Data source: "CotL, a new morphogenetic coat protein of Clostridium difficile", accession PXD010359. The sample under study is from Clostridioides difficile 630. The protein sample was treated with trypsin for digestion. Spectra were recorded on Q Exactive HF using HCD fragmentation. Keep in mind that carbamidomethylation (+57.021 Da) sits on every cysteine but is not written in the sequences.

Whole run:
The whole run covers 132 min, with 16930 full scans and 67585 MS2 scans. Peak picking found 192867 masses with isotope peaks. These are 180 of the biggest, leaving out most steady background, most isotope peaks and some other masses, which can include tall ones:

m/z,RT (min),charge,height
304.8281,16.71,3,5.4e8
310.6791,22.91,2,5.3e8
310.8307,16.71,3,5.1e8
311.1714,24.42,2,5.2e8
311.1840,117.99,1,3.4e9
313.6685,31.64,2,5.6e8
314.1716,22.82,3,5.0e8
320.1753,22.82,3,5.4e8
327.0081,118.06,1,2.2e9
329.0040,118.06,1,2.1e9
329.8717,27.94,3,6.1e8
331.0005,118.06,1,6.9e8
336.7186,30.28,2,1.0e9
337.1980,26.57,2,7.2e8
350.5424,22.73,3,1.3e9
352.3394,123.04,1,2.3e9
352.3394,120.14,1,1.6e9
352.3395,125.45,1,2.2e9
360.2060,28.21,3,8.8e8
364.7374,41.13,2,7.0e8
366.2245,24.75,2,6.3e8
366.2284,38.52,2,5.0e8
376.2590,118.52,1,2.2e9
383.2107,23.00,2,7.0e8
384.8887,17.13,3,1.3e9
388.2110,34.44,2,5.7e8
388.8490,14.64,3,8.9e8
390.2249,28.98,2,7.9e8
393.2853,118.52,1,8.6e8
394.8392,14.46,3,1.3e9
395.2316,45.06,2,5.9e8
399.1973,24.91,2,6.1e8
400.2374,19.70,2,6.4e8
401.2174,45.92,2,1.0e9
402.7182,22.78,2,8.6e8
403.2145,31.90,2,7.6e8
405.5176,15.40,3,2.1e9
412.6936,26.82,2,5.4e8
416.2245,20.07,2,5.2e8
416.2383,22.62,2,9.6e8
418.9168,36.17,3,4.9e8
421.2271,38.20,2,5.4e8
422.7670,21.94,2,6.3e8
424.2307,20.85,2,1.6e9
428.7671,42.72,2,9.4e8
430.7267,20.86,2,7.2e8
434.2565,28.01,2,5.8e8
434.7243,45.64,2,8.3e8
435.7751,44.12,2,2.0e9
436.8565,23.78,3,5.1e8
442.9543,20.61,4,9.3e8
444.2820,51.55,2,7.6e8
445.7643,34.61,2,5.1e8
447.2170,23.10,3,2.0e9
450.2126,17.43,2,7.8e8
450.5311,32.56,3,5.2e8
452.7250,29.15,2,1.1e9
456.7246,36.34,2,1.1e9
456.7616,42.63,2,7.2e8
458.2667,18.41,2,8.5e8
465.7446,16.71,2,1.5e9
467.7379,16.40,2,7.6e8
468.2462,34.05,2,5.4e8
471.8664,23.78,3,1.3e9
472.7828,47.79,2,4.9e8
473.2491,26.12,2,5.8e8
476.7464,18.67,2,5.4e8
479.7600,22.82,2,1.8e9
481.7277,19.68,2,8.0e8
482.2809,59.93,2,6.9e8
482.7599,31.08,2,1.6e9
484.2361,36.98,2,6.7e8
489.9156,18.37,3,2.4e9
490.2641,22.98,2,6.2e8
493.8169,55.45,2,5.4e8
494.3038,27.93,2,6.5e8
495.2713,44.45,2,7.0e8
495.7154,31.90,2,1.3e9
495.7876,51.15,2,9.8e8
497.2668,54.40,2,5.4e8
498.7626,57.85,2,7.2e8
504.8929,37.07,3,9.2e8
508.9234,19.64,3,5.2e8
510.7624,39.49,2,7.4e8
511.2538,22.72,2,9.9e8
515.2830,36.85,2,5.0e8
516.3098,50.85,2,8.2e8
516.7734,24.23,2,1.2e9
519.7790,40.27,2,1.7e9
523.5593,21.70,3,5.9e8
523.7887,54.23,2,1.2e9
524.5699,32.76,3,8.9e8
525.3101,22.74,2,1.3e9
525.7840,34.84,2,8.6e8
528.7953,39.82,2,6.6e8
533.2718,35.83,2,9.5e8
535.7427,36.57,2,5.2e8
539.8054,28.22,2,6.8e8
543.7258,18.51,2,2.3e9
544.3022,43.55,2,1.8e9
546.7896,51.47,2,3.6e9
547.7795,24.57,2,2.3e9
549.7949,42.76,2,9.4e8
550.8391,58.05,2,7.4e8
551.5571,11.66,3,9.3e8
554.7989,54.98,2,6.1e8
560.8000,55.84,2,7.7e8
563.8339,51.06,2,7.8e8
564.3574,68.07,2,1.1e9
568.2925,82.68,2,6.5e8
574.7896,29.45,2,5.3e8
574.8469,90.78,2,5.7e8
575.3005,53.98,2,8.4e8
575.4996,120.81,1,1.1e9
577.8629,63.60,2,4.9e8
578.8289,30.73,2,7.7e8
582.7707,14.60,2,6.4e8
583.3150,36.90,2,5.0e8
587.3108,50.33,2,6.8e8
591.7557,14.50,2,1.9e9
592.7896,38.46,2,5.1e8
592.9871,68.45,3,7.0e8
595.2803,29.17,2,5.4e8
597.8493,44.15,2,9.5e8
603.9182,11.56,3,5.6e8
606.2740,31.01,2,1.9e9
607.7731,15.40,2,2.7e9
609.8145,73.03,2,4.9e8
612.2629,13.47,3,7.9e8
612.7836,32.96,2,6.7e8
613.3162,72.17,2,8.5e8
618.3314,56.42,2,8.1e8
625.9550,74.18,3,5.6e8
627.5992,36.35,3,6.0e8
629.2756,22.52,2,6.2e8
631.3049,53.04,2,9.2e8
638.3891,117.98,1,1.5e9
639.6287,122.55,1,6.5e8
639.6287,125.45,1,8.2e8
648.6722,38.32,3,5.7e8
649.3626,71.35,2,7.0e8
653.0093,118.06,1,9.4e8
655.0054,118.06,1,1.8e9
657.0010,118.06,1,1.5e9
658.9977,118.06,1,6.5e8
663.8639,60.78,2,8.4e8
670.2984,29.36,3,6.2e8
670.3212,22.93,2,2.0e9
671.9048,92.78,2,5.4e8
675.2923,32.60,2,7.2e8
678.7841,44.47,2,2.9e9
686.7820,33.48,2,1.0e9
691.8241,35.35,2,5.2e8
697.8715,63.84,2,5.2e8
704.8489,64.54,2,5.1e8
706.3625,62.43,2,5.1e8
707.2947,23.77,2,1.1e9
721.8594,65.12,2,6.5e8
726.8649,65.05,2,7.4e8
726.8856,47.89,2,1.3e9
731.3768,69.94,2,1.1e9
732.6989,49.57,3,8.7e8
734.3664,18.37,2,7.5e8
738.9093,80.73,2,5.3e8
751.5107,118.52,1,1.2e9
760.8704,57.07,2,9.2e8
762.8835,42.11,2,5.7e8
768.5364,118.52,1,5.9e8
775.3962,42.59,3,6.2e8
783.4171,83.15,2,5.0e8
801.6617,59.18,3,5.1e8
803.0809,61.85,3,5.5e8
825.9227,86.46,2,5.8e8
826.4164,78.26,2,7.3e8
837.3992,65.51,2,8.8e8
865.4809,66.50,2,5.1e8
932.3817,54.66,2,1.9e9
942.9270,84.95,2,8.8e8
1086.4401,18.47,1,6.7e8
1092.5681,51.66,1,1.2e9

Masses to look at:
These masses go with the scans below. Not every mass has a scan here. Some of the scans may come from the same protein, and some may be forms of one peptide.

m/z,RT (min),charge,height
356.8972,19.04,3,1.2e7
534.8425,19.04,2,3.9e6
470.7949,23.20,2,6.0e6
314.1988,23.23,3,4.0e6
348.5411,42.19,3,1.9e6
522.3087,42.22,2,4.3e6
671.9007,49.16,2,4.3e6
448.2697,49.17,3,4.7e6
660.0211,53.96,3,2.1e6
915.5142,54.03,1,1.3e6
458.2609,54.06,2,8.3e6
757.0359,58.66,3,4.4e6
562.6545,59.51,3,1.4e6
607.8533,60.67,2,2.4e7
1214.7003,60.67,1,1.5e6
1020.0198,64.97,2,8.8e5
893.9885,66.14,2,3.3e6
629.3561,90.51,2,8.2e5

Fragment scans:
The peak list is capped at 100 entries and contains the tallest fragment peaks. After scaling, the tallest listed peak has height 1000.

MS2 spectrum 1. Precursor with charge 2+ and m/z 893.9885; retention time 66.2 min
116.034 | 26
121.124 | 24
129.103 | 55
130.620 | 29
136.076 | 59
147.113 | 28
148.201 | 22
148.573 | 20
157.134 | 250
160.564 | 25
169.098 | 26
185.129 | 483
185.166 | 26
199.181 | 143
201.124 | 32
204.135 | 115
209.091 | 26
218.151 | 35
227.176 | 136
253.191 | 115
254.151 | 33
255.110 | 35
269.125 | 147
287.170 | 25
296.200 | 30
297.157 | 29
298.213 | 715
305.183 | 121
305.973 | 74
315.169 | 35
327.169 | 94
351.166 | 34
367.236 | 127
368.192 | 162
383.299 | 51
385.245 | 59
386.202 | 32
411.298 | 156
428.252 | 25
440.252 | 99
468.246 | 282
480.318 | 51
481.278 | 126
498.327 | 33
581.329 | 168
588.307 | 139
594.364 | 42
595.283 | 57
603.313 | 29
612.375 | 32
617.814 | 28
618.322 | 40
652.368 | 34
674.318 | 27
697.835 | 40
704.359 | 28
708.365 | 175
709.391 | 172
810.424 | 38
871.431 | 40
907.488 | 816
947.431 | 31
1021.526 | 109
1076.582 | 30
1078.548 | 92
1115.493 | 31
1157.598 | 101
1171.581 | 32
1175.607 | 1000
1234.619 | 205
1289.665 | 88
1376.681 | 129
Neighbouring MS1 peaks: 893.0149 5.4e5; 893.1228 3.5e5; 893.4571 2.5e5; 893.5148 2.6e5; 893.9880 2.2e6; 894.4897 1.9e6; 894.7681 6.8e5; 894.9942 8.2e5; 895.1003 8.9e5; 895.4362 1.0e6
Rank 1: none found

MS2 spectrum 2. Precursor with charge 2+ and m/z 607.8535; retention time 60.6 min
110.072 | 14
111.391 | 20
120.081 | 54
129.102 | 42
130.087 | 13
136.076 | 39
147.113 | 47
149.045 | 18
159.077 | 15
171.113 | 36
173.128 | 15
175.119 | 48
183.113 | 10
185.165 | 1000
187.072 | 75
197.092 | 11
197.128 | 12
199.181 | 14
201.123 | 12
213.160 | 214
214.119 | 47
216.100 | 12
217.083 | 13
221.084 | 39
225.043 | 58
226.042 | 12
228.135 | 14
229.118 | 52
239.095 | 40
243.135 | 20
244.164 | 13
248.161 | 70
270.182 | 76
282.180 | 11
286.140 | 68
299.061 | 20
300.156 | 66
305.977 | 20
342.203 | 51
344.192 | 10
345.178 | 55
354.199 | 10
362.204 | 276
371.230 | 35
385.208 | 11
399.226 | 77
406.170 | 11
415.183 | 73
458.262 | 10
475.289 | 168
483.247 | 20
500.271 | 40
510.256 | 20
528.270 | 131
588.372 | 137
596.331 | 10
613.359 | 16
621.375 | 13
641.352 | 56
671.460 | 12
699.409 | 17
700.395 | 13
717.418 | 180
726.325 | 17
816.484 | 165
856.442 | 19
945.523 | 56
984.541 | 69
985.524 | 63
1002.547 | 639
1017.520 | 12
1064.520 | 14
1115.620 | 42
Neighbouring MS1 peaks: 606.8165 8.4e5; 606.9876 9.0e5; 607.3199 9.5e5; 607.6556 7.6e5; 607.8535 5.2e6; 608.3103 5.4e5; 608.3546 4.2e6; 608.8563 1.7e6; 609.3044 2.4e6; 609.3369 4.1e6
Rank 1: VIGEVELINTK (high, 99%)
Peak assignments: {"y1": 147.11, "y2": 248.16, "y3": 362.20, "y4": 475.29, "y5": 588.37, "y6": 717.42, "y7": 816.48, "y8": 945.52, "y9": 1002.55, "b2": 213.16, "b3": 270.18, "b4": 399.23, "y1-H2O": 129.10, "y1-NH3": 130.09, "y3-H2O": 344.19, "y3-NH3": 345.18, "y4-NH3": 458.26, "y6-H2O": 699.41, "y6-NH3": 700.40, "y9-H2O": 984.54, "y9-NH3": 985.52, "a2": 185.17, "a4": 371.23, "int. GE-CO": 159.08, "int. IG": 171.11, "int. GE": 187.07, "int. EV-CO": 201.12, "int. NT": 216.10, "int. IN": 228.14, "int. EV": 229.12, "int. EL": 243.14, "int. GEV": 286.14, "int. IGE": 300.16, "int. VEL": 342.20, "int. GEVE": 415.18}

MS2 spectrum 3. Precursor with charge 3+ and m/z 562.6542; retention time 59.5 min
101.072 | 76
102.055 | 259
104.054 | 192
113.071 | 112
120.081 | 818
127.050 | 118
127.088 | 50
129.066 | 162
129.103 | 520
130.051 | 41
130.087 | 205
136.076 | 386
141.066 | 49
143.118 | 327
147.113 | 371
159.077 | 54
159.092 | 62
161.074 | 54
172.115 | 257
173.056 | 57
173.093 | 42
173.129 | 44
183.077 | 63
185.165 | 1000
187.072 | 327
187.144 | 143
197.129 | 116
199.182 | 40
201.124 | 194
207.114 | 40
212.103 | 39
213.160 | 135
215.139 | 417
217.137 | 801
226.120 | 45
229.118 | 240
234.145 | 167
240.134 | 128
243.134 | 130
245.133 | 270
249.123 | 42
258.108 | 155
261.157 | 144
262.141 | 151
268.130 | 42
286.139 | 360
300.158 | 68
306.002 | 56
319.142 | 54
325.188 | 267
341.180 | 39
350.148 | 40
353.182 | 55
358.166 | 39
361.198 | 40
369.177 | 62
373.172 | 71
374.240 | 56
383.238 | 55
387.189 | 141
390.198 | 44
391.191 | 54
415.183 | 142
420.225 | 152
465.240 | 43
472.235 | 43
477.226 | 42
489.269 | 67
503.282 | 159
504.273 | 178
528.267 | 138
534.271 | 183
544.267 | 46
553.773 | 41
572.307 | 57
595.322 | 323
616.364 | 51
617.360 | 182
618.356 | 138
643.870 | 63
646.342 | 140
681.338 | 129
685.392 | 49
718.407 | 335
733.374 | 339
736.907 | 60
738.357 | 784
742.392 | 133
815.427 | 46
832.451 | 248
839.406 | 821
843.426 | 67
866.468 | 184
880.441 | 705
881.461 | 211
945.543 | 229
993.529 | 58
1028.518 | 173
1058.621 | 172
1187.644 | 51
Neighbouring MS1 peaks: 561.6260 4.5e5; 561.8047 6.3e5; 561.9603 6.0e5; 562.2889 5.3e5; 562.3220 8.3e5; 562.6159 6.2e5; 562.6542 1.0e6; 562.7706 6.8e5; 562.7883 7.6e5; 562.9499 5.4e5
Rank 1: VIGEVELINTKDINK selected as M+1 (high, 99%)
Peak assignments: {"y1": 147.11, "y2": 261.16, "y3": 374.24, "y4": 489.27, "y4²⁺": 245.13, "y5": 617.36, "y6": 718.41, "y7": 832.45, "y8": 945.54, "y9": 1058.62, "y10": 1187.64, "y11²⁺": 643.87, "y13²⁺": 736.91, "b2": 213.16, "y1-H2O": 129.10, "y1-NH3": 130.09, "y4-NH3": 472.24, "y7-NH3": 815.43, "a2": 185.17, "int. GEV-H2O": 268.13, "int. GEV": 286.14, "int. IGE": 300.16, "int. GEVE": 415.18, "immonium E": 102.06}

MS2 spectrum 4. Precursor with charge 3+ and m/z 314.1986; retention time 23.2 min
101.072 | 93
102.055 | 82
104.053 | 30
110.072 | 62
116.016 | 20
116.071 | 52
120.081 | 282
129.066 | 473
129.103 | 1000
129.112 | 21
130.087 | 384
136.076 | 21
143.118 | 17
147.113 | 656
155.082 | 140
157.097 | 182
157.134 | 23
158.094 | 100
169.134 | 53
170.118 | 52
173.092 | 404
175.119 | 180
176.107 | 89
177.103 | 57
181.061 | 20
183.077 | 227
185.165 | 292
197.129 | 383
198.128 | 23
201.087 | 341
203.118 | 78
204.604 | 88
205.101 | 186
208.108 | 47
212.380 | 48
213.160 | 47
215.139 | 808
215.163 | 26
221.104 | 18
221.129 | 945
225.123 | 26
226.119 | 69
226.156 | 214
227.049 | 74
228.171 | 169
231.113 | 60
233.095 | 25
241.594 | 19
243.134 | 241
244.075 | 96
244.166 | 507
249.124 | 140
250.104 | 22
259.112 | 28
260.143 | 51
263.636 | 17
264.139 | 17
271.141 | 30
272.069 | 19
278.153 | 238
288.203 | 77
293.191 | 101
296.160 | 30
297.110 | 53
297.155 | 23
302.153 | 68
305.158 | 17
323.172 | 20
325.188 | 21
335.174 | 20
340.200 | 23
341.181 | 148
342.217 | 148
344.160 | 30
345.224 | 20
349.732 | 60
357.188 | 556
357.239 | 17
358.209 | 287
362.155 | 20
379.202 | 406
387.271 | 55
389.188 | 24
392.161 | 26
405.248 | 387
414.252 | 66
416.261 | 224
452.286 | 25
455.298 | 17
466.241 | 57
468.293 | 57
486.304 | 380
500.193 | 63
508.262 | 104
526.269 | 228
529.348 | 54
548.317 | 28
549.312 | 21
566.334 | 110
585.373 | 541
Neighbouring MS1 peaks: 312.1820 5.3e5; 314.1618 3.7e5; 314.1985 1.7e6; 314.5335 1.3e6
Rank 1: IEIVKNPK (high, 99%)
Peak assignments: {"y1": 147.11, "y2": 244.17, "y3": 358.21, "y4": 486.30, "y5": 585.37, "y5²⁺": 293.19, "y6²⁺": 349.73, "y7²⁺": 414.25, "b2": 243.13, "y1-H2O": 129.10, "y1-NH3": 130.09, "y2-H2O": 226.16, "y3-H2O": 340.20, "y3-NH3": 341.18, "y4-H2O": 468.29, "y7-H2O²⁺": 405.25, "b2-H2O": 225.12, "a2": 215.14, "int. VKN": 342.22, "int. IVKN": 455.30, "immonium E": 102.06}

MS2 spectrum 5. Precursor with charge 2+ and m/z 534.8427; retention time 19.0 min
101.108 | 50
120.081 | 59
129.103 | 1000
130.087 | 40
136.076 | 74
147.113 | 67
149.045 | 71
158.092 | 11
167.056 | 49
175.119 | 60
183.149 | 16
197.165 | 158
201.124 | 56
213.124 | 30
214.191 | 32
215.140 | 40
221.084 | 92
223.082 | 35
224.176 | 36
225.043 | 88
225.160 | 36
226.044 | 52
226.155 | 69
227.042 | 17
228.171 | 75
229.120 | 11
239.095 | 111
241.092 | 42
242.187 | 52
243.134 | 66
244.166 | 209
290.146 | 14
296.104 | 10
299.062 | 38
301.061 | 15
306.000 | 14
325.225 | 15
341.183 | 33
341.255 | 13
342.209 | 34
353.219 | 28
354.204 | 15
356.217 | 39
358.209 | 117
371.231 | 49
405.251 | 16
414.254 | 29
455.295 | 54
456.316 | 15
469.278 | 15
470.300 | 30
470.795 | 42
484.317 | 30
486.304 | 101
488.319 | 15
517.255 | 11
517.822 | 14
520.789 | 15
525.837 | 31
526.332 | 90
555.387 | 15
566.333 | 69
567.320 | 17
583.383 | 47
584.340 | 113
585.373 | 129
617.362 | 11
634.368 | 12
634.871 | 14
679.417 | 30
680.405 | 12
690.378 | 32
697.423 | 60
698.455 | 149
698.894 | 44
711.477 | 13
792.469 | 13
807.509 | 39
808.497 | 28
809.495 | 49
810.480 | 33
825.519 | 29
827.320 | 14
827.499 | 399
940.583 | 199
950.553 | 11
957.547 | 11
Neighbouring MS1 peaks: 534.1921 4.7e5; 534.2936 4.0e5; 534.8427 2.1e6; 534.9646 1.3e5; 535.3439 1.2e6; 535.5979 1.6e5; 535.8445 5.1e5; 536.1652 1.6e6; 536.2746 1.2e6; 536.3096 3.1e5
Relative to scan 4, this peptide measures about 128.10 Da heavier. Shared peaks include that scan's y1, y2, y3, y4, y5 and y7²⁺. Moved by the same mass: scan 4's b2 to 371.23 (b3 here).
Rank 1: KIEIVKNPK (high, 99%)
Peak assignments: {"y1": 147.11, "y2": 244.17, "y3": 358.21, "y4": 486.30, "y5": 585.37, "y6": 698.46, "y7": 827.50, "y7²⁺": 414.25, "y8": 940.58, "y8²⁺": 470.80, "b2": 242.19, "b3": 371.23, "b4": 484.32, "b5": 583.38, "b6": 711.48, "b7": 825.52, "y1-H2O": 129.10, "y1-NH3": 130.09, "y2-H2O": 226.16, "y3-NH3": 341.18, "y4-NH3": 469.28, "y7-H2O": 809.50, "y7-NH3": 810.48, "y7-H2O²⁺": 405.25, "b2-H2O": 224.18, "b2-NH3": 225.16, "b3-H2O": 353.22, "b3-NH3": 354.20, "b7-H2O": 807.51, "b7-NH3": 808.50, "a1": 101.11, "a2": 214.19, "a4": 456.32, "a5": 555.39, "precursor-H2O²⁺": 525.84, "precursor-NH3²⁺": 526.33, "int. IE-CO": 215.14, "int. VK": 228.17, "int. IE": 243.13, "int. IVK": 341.26, "int. IEI": 356.22, "int. IVKN": 455.30, "int. EIVK": 470.30}

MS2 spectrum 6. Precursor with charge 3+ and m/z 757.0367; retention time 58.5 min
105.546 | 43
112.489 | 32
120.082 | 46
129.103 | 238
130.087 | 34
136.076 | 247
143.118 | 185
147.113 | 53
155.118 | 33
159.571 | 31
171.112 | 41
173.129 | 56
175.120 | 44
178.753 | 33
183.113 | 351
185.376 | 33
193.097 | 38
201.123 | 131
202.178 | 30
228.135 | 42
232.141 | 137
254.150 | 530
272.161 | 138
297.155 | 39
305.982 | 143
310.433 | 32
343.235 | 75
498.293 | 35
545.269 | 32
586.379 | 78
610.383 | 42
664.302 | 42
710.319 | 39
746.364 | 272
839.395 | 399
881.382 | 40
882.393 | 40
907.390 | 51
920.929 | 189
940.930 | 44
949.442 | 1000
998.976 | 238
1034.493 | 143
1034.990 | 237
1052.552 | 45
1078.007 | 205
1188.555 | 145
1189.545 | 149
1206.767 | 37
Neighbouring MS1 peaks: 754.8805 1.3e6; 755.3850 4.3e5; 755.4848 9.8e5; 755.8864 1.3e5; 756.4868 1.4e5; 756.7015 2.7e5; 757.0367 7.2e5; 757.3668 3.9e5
Rank 1: LSAVGYGEFRPIAENSSEEGR selected as M+1 (high, 99%)
Peak assignments: {"y1": 175.12, "y2": 232.14, "y11": 1188.56, "y13²⁺": 746.36, "y15²⁺": 839.40, "y16²⁺": 920.93, "y17²⁺": 949.44, "y18²⁺": 998.98, "y19²⁺": 1034.49, "y20²⁺": 1078.01, "b2": 201.12, "b3": 272.16, "y17-NH3²⁺": 940.93, "b2-H2O": 183.11, "b3-H2O": 254.15, "a2": 173.13, "int. AV-CO": 143.12, "int. AV": 171.11, "int. AVG": 228.14, "immonium F": 120.08, "immonium Y": 136.08, "y19²⁺ M+1": 1034.99}

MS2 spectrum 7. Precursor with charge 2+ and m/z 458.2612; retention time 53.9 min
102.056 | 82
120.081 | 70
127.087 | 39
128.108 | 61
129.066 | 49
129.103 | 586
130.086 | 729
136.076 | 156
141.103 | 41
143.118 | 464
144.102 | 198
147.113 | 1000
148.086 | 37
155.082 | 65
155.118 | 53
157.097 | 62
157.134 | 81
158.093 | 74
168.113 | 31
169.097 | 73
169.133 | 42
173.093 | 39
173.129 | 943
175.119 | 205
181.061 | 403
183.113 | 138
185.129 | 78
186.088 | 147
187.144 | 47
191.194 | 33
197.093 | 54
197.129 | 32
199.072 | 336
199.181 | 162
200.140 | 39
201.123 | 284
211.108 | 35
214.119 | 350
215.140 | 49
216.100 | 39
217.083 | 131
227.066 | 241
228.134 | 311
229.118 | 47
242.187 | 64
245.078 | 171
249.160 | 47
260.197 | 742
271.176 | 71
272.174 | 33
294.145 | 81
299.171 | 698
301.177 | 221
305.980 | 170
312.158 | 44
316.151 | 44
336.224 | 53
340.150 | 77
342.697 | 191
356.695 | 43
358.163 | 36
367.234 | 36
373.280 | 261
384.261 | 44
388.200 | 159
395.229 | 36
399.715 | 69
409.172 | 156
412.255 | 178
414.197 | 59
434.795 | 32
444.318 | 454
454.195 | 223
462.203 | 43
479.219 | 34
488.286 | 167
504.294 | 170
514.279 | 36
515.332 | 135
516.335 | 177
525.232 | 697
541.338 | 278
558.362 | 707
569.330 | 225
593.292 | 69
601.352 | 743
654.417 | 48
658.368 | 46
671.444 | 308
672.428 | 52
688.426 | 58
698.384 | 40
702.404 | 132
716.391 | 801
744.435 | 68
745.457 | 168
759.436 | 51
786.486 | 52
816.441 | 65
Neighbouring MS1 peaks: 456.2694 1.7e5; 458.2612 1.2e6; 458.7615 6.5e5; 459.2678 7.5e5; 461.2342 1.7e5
Rank 1: EDLNALIK (high, 99%)
Peak assignments: {"y1": 147.11, "y2": 260.20, "y3": 373.28, "y4": 444.32, "y5": 558.36, "y6": 671.44, "y6²⁺": 336.22, "b2": 245.08, "b3": 358.16, "y1-H2O": 129.10, "y1-NH3": 130.09, "y2-H2O": 242.19, "y5-NH3": 541.34, "y6-NH3": 654.42, "b2-H2O": 227.07, "b3-H2O": 340.15, "b4-H2O": 454.20, "b5-H2O": 525.23, "a1": 102.06, "a2": 217.08, "int. LNA": 299.17, "int. LNAL": 412.26, "int. DLNA": 414.20}

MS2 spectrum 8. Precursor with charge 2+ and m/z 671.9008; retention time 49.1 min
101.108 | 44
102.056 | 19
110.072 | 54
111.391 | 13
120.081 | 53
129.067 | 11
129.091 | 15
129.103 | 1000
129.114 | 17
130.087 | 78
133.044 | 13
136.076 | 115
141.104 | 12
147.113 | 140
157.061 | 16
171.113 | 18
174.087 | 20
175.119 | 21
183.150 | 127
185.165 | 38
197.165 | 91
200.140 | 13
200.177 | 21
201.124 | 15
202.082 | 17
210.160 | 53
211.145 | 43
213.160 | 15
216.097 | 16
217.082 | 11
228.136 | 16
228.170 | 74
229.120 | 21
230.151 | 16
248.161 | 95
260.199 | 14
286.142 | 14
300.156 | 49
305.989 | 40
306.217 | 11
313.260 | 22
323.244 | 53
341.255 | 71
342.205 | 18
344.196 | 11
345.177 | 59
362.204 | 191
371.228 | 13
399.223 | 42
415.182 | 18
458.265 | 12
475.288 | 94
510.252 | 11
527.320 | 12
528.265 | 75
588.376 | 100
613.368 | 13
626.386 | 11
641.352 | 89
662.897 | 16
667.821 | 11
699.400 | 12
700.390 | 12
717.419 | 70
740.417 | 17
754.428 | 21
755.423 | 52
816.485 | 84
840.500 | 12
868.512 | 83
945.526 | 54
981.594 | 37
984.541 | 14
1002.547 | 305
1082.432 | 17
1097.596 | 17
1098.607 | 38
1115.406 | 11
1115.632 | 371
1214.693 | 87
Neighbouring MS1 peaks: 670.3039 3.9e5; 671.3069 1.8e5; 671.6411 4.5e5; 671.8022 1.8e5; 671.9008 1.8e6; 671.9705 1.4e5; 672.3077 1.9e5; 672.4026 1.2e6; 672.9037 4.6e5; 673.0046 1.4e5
Relative to scan 2, the neutral mass is about 128.09 Da heavier. The peaks in common include that scan's y2, y3, y4, y5, y6, y7, y8 and y9. Moved by the same mass: that scan's b2 to 341.26 (b3 here), b4 to 527.32 (b5 here).
Rank 1: KVIGEVELINTK (high, 99%)
Peak assignments: {"y1": 147.11, "y2": 248.16, "y3": 362.20, "y4": 475.29, "y5": 588.38, "y6": 717.42, "y7": 816.49, "y8": 945.53, "y9": 1002.55, "y10": 1115.63, "y11": 1214.69, "b2": 228.17, "b3": 341.26, "b5": 527.32, "b6": 626.39, "b7": 755.42, "b8": 868.51, "b9": 981.59, "y1-H2O": 129.10, "y1-NH3": 130.09, "y2-H2O": 230.15, "y3-H2O": 344.20, "y3-NH3": 345.18, "y4-NH3": 458.27, "y6-H2O": 699.40, "y6-NH3": 700.39, "y9-H2O": 984.54, "y10-NH3": 1098.61, "b2-H2O": 210.16, "b2-NH3": 211.15, "b3-H2O": 323.24, "a1": 101.11, "a2": 200.18, "a3": 313.26, "precursor-H2O²⁺": 662.90, "int. IG": 171.11, "int. VI-CO": 185.17, "int. IN-CO": 200.14, "int. EV-CO": 201.12, "int. VI": 213.16, "int. NT": 216.10, "int. IN": 228.14, "int. EV": 229.12, "int. GEV": 286.14, "int. IGE": 300.16, "int. VEL": 342.21, "int. VIGE": 399.22, "int. GEVE": 415.18, "immonium E": 102.06}

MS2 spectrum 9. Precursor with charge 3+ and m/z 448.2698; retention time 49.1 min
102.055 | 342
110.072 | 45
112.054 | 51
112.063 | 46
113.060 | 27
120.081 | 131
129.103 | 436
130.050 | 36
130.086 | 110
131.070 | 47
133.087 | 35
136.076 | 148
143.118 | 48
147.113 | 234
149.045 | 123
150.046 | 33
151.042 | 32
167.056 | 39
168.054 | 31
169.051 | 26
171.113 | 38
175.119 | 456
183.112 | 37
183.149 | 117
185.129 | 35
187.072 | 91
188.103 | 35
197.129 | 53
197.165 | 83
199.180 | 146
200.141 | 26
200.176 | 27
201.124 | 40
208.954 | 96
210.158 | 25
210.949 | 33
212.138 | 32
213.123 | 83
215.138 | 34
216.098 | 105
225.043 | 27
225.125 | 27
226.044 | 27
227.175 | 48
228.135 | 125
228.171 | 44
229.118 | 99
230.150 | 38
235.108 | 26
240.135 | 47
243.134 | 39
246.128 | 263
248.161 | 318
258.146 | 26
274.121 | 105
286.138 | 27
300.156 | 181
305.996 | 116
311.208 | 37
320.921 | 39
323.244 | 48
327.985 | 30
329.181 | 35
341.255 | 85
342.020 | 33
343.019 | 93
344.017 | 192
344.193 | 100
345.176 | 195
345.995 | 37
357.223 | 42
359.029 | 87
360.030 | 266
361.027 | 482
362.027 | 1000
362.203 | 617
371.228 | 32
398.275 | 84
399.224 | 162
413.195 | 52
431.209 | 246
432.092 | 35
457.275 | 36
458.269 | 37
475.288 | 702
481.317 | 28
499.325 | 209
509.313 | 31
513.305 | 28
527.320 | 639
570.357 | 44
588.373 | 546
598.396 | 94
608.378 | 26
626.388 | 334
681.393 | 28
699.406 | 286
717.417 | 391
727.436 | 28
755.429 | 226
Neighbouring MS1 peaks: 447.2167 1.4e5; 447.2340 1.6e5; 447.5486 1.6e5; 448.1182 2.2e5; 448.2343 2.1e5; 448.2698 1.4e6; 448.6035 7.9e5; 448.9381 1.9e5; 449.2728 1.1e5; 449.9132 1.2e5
The same neutral mass as scan 8, in a different charge state and at about the same time. The peaks in common include scan 8's b6, b7, y1, y2, y3, y4, y5 and y6.
Rank 1: KVIGEVELINTK (high, 99%)
Peak assignments: {"y1": 147.11, "y2": 248.16, "y3": 362.20, "y4": 475.29, "y5": 588.37, "y6": 717.42, "b2": 228.17, "b3": 341.26, "b4": 398.28, "b5": 527.32, "b6": 626.39, "b7": 755.43, "y1-H2O": 129.10, "y1-NH3": 130.09, "y2-H2O": 230.15, "y3-H2O": 344.19, "y3-NH3": 345.18, "y4-H2O": 457.28, "y5-H2O": 570.36, "y6-H2O": 699.41, "b2-H2O": 210.16, "b3-H2O": 323.24, "b5-H2O": 509.31, "b6-H2O": 608.38, "a2": 200.18, "a5": 499.33, "a6": 598.40, "a7": 727.44, "int. IG-CO": 143.12, "int. IG": 171.11, "int. GE": 187.07, "int. NT-CO": 188.10, "int. LI-CO": 199.18, "int. IN-CO": 200.14, "int. EV-CO": 201.12, "int. EL-CO": 215.14, "int. NT": 216.10, "int. EL-H2O": 225.13, "int. LI": 227.18, "int. IN": 228.14, "int. EV": 229.12, "int. EL": 243.13, "int. GEV": 286.14, "int. IGE": 300.16, "int. INT": 329.18, "int. VIGE": 399.22, "immonium E": 102.06}

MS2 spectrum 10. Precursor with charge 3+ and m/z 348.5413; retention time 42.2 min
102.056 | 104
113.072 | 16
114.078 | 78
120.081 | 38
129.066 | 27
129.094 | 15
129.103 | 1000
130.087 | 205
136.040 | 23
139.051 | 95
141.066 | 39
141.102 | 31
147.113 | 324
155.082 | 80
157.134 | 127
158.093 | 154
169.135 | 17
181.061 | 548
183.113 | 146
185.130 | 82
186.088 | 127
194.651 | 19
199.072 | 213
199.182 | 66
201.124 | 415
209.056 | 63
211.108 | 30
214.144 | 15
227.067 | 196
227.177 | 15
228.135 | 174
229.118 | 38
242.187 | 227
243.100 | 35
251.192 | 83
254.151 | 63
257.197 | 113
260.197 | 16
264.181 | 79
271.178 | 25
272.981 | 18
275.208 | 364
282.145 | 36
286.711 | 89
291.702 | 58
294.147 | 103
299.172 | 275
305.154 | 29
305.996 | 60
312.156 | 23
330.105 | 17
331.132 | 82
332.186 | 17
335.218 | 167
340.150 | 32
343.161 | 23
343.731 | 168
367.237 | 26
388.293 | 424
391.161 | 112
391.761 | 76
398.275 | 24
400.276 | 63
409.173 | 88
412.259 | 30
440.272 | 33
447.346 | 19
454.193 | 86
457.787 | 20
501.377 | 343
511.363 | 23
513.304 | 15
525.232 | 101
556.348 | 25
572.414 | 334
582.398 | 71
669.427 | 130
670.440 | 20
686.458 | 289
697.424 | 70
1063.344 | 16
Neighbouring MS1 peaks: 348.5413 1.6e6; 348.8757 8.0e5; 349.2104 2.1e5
Against scan 7, the neutral mass is about 128.09 Da heavier. Recurring here: scan 7's y1. Moved by the same mass, divided by the ion's charge: scan 7's y2 to 388.29 (y3 here), y3 to 501.38 (y4 here), y4 to 572.41 (y5 here), y5 to 686.46 (y6 here), y6²⁺ to 400.28 (y7²⁺ here).
Rank 1: EDLNALIKK (high, 99%)
Peak assignments: {"y1": 147.11, "y2": 275.21, "y3": 388.29, "y3²⁺": 194.65, "y4": 501.38, "y4²⁺": 251.19, "y5": 572.41, "y5²⁺": 286.71, "y6": 686.46, "y6²⁺": 343.73, "y7²⁺": 400.28, "y8²⁺": 457.79, "y1-H2O": 129.10, "y1-NH3": 130.09, "y2-H2O": 257.20, "y6-NH3": 669.43, "y6-NH3²⁺": 335.22, "y7-NH3²⁺": 391.76, "b2-H2O": 227.07, "b3-H2O": 340.15, "b4-H2O": 454.19, "b5-H2O": 525.23, "a1": 102.06, "int. LNA": 299.17, "int. DLN": 343.16, "int. LNAL": 412.26}

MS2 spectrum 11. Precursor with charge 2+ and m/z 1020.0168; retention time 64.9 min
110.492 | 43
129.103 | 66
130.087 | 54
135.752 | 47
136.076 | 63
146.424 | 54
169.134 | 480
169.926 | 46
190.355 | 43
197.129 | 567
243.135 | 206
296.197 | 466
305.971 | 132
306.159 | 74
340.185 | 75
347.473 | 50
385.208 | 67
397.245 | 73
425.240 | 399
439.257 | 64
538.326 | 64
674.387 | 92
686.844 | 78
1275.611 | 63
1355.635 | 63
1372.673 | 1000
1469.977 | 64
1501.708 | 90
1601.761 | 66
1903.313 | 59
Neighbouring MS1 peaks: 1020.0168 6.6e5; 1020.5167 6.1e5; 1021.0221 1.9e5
Rank 1: IEPVVEPGSNDLDTLQNAK (fairly high, 90%)
Peak assignments: {"y6": 674.39, "y12": 1275.61, "y13": 1372.67, "y13²⁺": 686.84, "y14": 1501.71, "b2": 243.14, "b3": 340.19, "b4": 439.26, "b5": 538.33, "y1-H2O": 129.10, "y1-NH3": 130.09, "y13-NH3": 1355.64, "int. PVV": 296.20, "int. EPVV": 425.24}

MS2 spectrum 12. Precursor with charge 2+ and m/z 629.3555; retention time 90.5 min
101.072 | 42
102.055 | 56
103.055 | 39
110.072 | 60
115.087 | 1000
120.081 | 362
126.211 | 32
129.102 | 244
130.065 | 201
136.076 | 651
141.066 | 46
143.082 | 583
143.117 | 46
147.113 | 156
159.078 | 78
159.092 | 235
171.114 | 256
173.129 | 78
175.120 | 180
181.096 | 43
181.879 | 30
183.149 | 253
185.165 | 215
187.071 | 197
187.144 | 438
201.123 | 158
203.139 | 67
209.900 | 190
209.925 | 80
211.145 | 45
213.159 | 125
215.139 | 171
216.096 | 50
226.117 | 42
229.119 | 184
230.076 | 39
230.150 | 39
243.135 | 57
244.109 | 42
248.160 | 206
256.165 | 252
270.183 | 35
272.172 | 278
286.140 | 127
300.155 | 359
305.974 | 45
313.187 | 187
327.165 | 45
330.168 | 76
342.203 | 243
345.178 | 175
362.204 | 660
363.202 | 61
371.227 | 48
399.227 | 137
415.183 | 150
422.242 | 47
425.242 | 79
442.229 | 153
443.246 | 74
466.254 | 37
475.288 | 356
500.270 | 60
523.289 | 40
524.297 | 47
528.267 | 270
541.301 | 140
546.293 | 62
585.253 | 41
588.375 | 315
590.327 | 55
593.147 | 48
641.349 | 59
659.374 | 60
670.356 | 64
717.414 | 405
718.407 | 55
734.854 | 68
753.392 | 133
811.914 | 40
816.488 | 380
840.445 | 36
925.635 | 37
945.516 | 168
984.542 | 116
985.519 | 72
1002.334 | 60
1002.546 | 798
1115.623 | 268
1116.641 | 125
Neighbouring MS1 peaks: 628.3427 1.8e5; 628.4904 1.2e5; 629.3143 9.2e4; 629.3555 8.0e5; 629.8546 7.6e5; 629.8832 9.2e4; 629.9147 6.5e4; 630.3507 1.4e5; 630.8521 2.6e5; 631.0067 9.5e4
Against scan 2, the neutral mass is about 43.00 Da heavier. Recurring here: that scan's y2, y3, y4, y5, y6, y7, y8 and y9. Shifted by that mass: scan 2's b2 to 256.17, b3 to 313.19, b4 to 442.23.
Rank 1: [+43.0058]-VIGEVELINTK (fairly high, 85%) or anything else (very low, 15%)
Peak assignments: {"y1": 147.11, "y2": 248.16, "y3": 362.20, "y4": 475.29, "y5": 588.38, "y6": 717.41, "y7": 816.49, "y8": 945.52, "y9": 1002.55, "y10": 1115.62, "b1": 143.08, "b2": 256.17, "b3": 313.19, "b4": 442.23, "b5": 541.30, "y1-H2O": 129.10, "y2-H2O": 230.15, "y3-NH3": 345.18, "y9-H2O": 984.54, "y9-NH3": 985.52, "b5-H2O": 523.29, "a1": 115.09, "int. IG-CO": 143.12, "int. GE-CO": 159.08, "int. IG": 171.11, "int. GE": 187.07, "int. EV-CO": 201.12, "int. EL-CO": 215.14, "int. NT": 216.10, "int. EV": 229.12, "int. EL": 243.14, "int. GEV": 286.14, "int. IGE": 300.16, "int. VEL": 342.20, "int. IGEV": 399.23, "int. GEVE": 415.18, "immonium E": 102.06}

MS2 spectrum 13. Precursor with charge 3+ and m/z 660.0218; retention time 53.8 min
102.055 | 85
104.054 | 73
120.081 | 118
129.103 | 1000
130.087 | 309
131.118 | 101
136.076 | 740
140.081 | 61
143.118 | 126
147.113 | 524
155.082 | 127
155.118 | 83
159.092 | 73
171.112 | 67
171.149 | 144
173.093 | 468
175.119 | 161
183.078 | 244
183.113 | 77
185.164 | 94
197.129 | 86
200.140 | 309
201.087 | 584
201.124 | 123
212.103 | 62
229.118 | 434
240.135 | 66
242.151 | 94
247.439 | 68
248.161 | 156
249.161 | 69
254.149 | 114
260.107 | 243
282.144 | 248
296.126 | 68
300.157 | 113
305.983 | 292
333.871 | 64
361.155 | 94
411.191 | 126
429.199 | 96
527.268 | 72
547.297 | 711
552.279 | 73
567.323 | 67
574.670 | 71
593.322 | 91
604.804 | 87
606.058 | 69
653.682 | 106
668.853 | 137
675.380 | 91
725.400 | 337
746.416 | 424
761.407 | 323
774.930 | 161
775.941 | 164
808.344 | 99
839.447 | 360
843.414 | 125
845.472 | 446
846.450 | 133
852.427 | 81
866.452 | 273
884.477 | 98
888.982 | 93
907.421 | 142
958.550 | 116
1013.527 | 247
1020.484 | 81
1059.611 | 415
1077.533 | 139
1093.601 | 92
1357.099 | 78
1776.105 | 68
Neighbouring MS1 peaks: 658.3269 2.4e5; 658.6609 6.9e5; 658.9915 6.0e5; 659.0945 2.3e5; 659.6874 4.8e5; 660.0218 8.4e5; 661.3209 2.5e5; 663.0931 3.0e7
Rank 1: no peptide assigned

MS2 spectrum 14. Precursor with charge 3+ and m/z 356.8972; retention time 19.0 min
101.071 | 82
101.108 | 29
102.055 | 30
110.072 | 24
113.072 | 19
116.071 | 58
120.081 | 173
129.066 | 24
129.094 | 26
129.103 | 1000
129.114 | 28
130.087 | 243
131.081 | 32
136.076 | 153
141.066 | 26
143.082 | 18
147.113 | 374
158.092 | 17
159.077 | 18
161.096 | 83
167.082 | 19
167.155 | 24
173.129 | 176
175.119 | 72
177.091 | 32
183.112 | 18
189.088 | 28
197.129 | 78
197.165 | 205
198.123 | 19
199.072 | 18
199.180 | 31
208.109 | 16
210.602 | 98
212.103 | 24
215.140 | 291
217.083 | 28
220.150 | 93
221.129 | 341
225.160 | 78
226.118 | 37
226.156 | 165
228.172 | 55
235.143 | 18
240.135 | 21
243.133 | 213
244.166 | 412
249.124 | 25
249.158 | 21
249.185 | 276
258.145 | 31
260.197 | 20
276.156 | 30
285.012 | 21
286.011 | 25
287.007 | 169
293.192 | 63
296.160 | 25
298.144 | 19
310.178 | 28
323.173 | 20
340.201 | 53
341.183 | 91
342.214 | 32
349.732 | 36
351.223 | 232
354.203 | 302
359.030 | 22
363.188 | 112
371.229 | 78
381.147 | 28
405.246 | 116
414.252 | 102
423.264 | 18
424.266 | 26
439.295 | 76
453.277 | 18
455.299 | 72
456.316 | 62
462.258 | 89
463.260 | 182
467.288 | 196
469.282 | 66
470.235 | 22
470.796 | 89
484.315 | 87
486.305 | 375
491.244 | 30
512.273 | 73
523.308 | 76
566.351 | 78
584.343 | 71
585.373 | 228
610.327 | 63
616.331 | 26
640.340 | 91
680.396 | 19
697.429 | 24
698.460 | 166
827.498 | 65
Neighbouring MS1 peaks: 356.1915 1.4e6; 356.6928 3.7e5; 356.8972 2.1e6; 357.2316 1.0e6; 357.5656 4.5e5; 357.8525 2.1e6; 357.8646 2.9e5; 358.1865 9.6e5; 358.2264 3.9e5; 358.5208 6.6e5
The same neutral mass as scan 5, at another charge and at about the same time. Shared peaks include scan 5's y1, y2, y4, y5, y6, y7, y7²⁺ and y8²⁺.
Rank 1: KIEIVKNPK (high, 99%)
Peak assignments: {"y1": 147.11, "y2": 244.17, "y4": 486.31, "y5": 585.37, "y5²⁺": 293.19, "y6": 698.46, "y6²⁺": 349.73, "y7": 827.50, "y7²⁺": 414.25, "y8²⁺": 470.80, "b3": 371.23, "b4": 484.32, "y1-H2O": 129.10, "y1-NH3": 130.09, "y2-H2O": 226.16, "y3-H2O": 340.20, "y3-NH3": 341.18, "y4-NH3": 469.28, "y4-NH3²⁺": 235.14, "y7-H2O²⁺": 405.25, "b2-NH3": 225.16, "b3-NH3": 354.20, "b4-NH3": 467.29, "b5-NH3": 566.35, "b8-NH3²⁺": 453.28, "a1": 101.11, "a4": 456.32, "precursor-NH3³⁺": 351.22, "int. VKN": 342.21, "int. IVKN": 455.30, "immonium E": 102.06}

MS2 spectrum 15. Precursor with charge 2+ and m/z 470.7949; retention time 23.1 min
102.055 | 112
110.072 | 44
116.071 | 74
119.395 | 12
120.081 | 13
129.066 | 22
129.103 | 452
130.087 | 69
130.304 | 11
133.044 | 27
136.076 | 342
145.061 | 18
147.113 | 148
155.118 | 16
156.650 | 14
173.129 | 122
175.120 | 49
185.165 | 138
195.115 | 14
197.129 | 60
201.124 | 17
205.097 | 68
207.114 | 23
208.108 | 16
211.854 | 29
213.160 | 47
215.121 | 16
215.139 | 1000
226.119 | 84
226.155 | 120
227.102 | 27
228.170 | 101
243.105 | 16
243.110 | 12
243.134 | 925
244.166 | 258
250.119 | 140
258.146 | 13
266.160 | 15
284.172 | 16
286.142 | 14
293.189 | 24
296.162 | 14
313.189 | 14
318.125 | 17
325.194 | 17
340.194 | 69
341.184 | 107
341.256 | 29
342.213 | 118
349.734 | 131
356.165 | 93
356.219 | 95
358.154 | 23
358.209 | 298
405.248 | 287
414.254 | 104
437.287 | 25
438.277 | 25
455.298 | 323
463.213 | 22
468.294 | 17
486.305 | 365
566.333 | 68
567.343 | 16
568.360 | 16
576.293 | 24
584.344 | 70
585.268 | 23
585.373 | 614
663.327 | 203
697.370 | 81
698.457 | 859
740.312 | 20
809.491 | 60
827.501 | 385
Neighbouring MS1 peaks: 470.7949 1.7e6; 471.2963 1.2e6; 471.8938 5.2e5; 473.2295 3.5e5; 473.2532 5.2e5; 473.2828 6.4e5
The same neutral mass as scan 4, in a different charge state and at about the same time. Recurring here: that scan's y1, y2, y3, y4, y5, y5²⁺, y6²⁺ and y7²⁺.
Rank 1: IEIVKNPK (high, 99%)
Peak assignments: {"y1": 147.11, "y2": 244.17, "y3": 358.21, "y4": 486.31, "y5": 585.37, "y5²⁺": 293.19, "y6": 698.46, "y6²⁺": 349.73, "y7": 827.50, "y7²⁺": 414.25, "b2": 243.13, "b3": 356.22, "y1-H2O": 129.10, "y1-NH3": 130.09, "y2-H2O": 226.16, "y3-NH3": 341.18, "y4-H2O": 468.29, "y7-H2O": 809.49, "y7-H2O²⁺": 405.25, "a2": 215.14, "int. IV-CO": 185.17, "int. IV": 213.16, "int. VK": 228.17, "int. IVK": 341.26, "int. VKN": 342.21, "int. IVKN": 455.30, "immonium E": 102.06}

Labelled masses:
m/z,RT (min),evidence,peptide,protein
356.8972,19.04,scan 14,KIEIVKNPK,dacF
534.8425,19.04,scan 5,KIEIVKNPK,dacF
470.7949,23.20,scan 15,IEIVKNPK,dacF
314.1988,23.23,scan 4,IEIVKNPK,dacF
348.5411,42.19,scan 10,EDLNALIKK,dacF
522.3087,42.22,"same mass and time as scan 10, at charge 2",EDLNALIKK,dacF
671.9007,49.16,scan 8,KVIGEVELINTK,dacF
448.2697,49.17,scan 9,KVIGEVELINTK,dacF
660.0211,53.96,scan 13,unknown,-
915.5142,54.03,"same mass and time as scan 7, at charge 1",EDLNALIK,dacF
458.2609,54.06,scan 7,EDLNALIK,dacF
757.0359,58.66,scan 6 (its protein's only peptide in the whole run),LSAVGYGEFRPIAENSSEEGR selected as M+1,OmpA/MotB proton channel (Q189U1) (rests on one peptide)
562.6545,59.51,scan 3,VIGEVELINTKDINK selected as M+1,dacF
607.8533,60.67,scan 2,VIGEVELINTK,dacF
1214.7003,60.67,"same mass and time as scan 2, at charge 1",VIGEVELINTK,dacF
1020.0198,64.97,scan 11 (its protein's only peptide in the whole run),IEPVVEPGSNDLDTLQNAK,OmpA/MotB proton channel (Q189U1) (rests on one peptide)
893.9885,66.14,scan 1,unknown,-
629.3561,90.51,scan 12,[+43.0058]-VIGEVELINTK,dacF

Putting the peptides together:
- Scans 2, 3, 4, 5, 7, 8, 9, 10, 12, 14 and 15: 7 peptides of serine-type D-Ala-D-Ala carboxypeptidase (dacF, Q18BF4). These scans cover residues 313-321, 330-338 and 357-372 of its 387 residues.
- Scans 6 and 11: 2 peptides of OmpA/MotB proton channel (CD630_07450, Q189U1). These scans cover residues 71-89 and 203-223 of its 248 residues.